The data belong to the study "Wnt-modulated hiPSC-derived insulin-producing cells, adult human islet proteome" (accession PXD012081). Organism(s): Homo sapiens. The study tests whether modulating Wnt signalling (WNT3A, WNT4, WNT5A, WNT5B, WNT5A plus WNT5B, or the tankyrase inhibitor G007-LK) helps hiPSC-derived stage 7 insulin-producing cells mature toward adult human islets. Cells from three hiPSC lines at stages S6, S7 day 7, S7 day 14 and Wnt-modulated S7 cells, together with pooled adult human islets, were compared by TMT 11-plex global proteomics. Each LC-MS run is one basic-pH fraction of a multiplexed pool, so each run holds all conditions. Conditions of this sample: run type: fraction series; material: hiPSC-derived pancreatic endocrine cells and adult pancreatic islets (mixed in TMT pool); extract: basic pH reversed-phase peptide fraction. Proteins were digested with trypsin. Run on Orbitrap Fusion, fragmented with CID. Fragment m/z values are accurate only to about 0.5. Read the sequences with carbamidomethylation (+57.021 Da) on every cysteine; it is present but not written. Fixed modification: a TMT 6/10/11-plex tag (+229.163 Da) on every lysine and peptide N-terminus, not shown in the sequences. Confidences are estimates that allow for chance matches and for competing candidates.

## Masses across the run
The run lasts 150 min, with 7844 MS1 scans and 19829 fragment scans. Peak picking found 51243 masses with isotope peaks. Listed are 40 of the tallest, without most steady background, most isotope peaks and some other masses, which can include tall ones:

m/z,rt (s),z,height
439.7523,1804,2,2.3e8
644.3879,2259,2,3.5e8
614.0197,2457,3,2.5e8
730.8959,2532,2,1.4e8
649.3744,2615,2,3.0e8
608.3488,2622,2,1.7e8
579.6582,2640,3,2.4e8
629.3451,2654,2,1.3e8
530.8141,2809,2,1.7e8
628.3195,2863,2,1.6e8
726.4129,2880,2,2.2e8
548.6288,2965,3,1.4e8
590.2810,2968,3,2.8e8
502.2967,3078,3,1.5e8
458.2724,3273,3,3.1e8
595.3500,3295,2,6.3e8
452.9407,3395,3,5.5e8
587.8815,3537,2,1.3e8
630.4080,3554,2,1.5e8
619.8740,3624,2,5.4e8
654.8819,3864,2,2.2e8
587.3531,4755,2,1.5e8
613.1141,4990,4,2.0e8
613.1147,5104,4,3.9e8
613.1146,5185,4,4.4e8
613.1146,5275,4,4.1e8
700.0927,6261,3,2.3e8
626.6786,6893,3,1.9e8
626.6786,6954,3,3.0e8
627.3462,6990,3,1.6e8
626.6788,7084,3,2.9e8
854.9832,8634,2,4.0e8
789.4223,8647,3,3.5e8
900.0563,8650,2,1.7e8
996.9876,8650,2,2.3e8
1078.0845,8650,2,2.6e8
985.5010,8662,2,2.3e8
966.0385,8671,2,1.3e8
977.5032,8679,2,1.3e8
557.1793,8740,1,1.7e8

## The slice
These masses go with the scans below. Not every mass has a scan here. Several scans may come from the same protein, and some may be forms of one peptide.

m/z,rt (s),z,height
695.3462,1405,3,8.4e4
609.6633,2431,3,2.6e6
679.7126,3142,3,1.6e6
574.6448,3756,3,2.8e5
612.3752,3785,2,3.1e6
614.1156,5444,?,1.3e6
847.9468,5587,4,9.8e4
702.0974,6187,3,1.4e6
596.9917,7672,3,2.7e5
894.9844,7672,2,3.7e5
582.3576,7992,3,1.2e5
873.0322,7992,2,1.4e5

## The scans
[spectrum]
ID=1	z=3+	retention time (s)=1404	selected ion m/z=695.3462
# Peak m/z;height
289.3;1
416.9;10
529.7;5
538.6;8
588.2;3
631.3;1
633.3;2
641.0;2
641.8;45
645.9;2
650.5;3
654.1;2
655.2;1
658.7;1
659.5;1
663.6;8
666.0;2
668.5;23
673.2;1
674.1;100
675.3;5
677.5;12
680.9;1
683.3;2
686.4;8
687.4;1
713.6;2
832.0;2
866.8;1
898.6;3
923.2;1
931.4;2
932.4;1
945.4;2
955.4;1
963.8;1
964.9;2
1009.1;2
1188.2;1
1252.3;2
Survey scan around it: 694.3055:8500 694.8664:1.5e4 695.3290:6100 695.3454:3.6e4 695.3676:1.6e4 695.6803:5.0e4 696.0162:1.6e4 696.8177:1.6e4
Best match: QFQM(ox)NDQDGKENR
Reliability: 90%
Fragment ions: [(416.9, "y(5)++"), (538.6, "y(7)++"), (898.6, "b(11)++"), (1009.1, "b(6)"), (1252.3, "b(8)")]

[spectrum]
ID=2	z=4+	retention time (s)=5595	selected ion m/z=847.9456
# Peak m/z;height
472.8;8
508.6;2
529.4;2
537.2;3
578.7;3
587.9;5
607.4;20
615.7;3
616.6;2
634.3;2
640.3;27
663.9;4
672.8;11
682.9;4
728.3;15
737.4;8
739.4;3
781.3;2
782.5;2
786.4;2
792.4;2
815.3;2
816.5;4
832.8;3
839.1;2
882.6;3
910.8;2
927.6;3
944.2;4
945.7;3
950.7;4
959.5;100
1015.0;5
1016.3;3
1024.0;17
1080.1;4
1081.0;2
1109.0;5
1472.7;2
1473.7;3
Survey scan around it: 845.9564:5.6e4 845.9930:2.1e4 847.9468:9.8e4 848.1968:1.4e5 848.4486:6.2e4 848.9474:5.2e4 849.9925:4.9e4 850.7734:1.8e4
Best match: DAAQEAEAGTGLEPGSNSGQCSVPLKK
Reliability: 99%
Fragment ions: [(959.5, "y(14)++"), (607.4, "y(13)+++"), (1024.0, "y(15)++"), (728.3, "b(13)-NH3++ or b(13)-H2O++"), (672.8, "b(12)++"), (944.2, "b(7)"), (1080.1, "y(16)++"), (739.4, "y(17)+++"), (1472.7, "b(13)"), (781.3, "y(10)++"), (815.3, "b(6)")]

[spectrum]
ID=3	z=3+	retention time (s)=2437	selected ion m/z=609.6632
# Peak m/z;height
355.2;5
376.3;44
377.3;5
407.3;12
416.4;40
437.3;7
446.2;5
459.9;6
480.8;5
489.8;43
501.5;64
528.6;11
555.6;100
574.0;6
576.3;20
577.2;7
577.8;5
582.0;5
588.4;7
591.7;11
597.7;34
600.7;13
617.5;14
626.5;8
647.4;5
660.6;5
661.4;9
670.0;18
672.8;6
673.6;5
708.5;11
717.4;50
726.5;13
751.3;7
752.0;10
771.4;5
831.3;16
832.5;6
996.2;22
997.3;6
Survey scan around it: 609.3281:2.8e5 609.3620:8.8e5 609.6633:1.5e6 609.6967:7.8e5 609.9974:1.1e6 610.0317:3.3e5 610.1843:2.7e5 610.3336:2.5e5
Best match: TTSESSSSPSASLK
Reliability: 90%
Fragment ions: [(376.3, "y(1)"), (489.8, "b(8)-H2O++"), (416.4, "y(6)++"), (996.2, "b(8)"), (576.3, "y(3)"), (670.0, "b(12)++"), (831.3, "y(6)"), (617.5, "b(11)-H2O++"), (726.5, "b(13)++"), (626.5, "b(11)++"), (577.2, "y(3) isotope"), (997.3, "b(8) isotope"), (832.5, "y(6) isotope"), (459.9, "y(7)++"), (377.3, "y(1) isotope"), (446.2, "b(7)-H2O++"), (647.4, "y(4)")]

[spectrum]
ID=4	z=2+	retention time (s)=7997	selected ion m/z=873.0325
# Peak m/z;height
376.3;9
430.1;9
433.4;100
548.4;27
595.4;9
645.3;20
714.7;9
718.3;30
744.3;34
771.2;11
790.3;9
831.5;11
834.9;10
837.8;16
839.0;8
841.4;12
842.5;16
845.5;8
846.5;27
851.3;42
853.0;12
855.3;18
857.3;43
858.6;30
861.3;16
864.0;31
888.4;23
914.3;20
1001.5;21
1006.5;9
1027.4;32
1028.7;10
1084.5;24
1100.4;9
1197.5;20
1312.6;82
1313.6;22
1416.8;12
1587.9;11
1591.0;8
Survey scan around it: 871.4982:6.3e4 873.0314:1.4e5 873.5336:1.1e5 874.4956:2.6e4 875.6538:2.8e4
Best match: VTSQVLGLGIN(deam)GK
Reliability: 99%
Fragment ions: [(433.4, "y(2)"), (1312.6, "b(11)"), (857.3, "b(6)"), (744.3, "b(5)"), (1027.4, "b(8)"), (864.0, "prec-H2O++"), (718.3, "y(5)"), (548.4, "y(3)"), (1084.5, "b(9)"), (888.4, "y(7)"), (1313.6, "b(11) isotope"), (1001.5, "y(8)"), (1197.5, "b(10)"), (914.3, "b(7)"), (645.3, "b(4)"), (1416.8, "y(12)"), (831.5, "y(6)"), (376.3, "y(1)"), (1100.4, "y(9)"), (430.1, "b(2)")]

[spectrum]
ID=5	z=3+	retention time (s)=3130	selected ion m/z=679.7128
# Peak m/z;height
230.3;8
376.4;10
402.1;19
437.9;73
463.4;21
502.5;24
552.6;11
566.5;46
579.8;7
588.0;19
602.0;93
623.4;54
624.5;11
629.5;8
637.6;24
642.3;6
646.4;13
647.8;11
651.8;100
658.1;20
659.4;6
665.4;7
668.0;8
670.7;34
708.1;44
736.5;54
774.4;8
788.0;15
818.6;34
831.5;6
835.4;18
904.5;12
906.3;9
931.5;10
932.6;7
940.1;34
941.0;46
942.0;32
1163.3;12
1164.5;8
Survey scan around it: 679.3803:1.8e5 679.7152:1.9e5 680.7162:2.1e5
Best match: GDKDEQAVLCSK
Reliability: 99%
Fragment ions: [(651.8, "b(8)++"), (602.0, "b(7)++"), (437.9, "b(4)++"), (736.5, "y(4)"), (623.4, "y(3)"), (566.5, "b(6)++"), (708.1, "b(9)++"), (818.6, "y(10)++"), (502.5, "b(5)++"), (463.4, "y(2)"), (402.1, "b(2)"), (835.4, "y(5)"), (788.0, "b(10)++"), (624.5, "y(3) isotope"), (376.4, "y(1)"), (906.3, "y(6)"), (831.5, "b(11)++"), (642.3, "b(8)-H2O++")]

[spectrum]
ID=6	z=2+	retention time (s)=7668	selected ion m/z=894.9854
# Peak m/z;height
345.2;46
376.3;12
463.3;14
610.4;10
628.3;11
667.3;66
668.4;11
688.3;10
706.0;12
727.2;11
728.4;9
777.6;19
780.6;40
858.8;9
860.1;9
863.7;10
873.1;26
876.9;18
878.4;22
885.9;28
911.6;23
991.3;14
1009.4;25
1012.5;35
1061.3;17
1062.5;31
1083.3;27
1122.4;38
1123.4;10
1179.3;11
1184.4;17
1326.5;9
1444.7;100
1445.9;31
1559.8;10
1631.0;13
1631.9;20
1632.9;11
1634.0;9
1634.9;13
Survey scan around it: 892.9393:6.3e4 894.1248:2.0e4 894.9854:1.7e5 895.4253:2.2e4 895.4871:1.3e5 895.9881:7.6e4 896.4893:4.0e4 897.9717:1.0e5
Best match: DPYTATMIGFSK
Reliability: 99%
Fragment ions: [(1444.7, "y(11)"), (667.3, "y(4)"), (345.2, "b(1)"), (780.6, "y(5)"), (1122.4, "b(8)"), (1012.5, "y(7)"), (1445.9, "y(11) isotope"), (885.9, "prec-H2O++"), (1009.4, "b(7)"), (911.6, "y(6)"), (878.4, "b(6)"), (1184.4, "y(9)"), (463.3, "y(2)"), (991.3, "b(7)-H2O"), (376.3, "y(1)"), (668.4, "y(4) isotope"), (1123.4, "b(8) isotope"), (688.3, "b(4)-H2O"), (610.4, "y(3)"), (1326.5, "b(10)")]

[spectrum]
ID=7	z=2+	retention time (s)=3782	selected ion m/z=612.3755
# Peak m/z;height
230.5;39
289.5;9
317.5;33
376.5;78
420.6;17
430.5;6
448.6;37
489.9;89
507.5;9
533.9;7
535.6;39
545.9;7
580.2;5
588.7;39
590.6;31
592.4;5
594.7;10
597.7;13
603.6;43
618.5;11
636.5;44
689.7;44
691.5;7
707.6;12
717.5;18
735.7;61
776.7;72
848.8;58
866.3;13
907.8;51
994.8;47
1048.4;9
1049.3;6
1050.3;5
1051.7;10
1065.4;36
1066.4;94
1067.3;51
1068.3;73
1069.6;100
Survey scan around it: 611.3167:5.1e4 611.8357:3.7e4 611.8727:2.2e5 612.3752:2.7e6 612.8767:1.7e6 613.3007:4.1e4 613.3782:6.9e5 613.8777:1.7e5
Best match: SMSTVLK
Reliability: 65%
Runners-up: SMSTVIK (35%)
Fragment ions, assuming the first: [(376.5, "y(1)"), (776.7, "y(5)"), (735.7, "b(5)"), (848.8, "b(6)"), (907.8, "y(6)"), (689.7, "y(4)"), (636.5, "b(4)"), (603.6, "prec-H2O++"), (535.6, "b(3)"), (588.7, "y(3)"), (448.6, "b(2)"), (317.5, "b(1)"), (717.5, "b(5)-H2O"), (420.6, "a(2)"), (618.5, "b(4)-H2O"), (289.5, "a(1)"), (507.5, "a(3)"), (430.5, "b(2)-H2O")]

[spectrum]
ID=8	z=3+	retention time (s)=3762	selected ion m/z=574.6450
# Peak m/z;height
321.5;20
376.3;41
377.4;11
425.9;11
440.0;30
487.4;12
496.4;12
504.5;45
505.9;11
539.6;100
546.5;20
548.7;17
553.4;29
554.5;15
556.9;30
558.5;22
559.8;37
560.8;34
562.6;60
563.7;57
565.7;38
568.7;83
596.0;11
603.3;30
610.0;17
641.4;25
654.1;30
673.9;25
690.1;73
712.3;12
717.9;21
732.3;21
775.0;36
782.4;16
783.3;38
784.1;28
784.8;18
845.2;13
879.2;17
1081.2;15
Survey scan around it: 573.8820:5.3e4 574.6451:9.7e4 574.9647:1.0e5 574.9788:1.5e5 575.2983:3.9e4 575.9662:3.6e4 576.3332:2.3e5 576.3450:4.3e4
Best match: YNFPQMAHQK
Reliability: 99%
Fragment ions: [(568.7, "prec-H2O+++"), (504.5, "y(2)"), (376.3, "y(1)"), (641.4, "y(3)"), (673.9, "b(9)++"), (321.5, "y(3)++"), (610.0, "b(8)++"), (712.3, "y(4)"), (487.4, "y(2)-NH3"), (377.4, "y(1) isotope"), (505.9, "b(6)++")]

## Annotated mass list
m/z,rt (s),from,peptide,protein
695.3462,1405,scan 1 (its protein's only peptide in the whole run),QFQM(ox)NDQDGKENR,PRRC2B (rests on one peptide)
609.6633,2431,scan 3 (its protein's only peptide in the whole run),TTSESSSSPSASLK,INTS12 (rests on one peptide)
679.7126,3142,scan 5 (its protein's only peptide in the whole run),GDKDEQAVLCSK,DSCC1 (rests on one peptide)
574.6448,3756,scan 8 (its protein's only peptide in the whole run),YNFPQMAHQK,DROSHA (rests on one peptide)
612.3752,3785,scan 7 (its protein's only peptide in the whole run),SMSTVLK (I or L uncertain),ATP2B1 (or a close relative) (rests on one peptide)
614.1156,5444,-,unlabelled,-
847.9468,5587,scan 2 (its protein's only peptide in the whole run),DAAQEAEAGTGLEPGSNSGQCSVPLKK,APTX (rests on one peptide)
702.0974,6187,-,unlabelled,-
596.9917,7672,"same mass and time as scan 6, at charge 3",DPYTATMIGFSK,TBC1D15
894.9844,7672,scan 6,DPYTATMIGFSK,TBC1D15
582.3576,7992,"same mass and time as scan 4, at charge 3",VTSQVLGLGIN(deam)GK,MAPKAPK2
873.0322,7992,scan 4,VTSQVLGLGIN(deam)GK,MAPKAPK2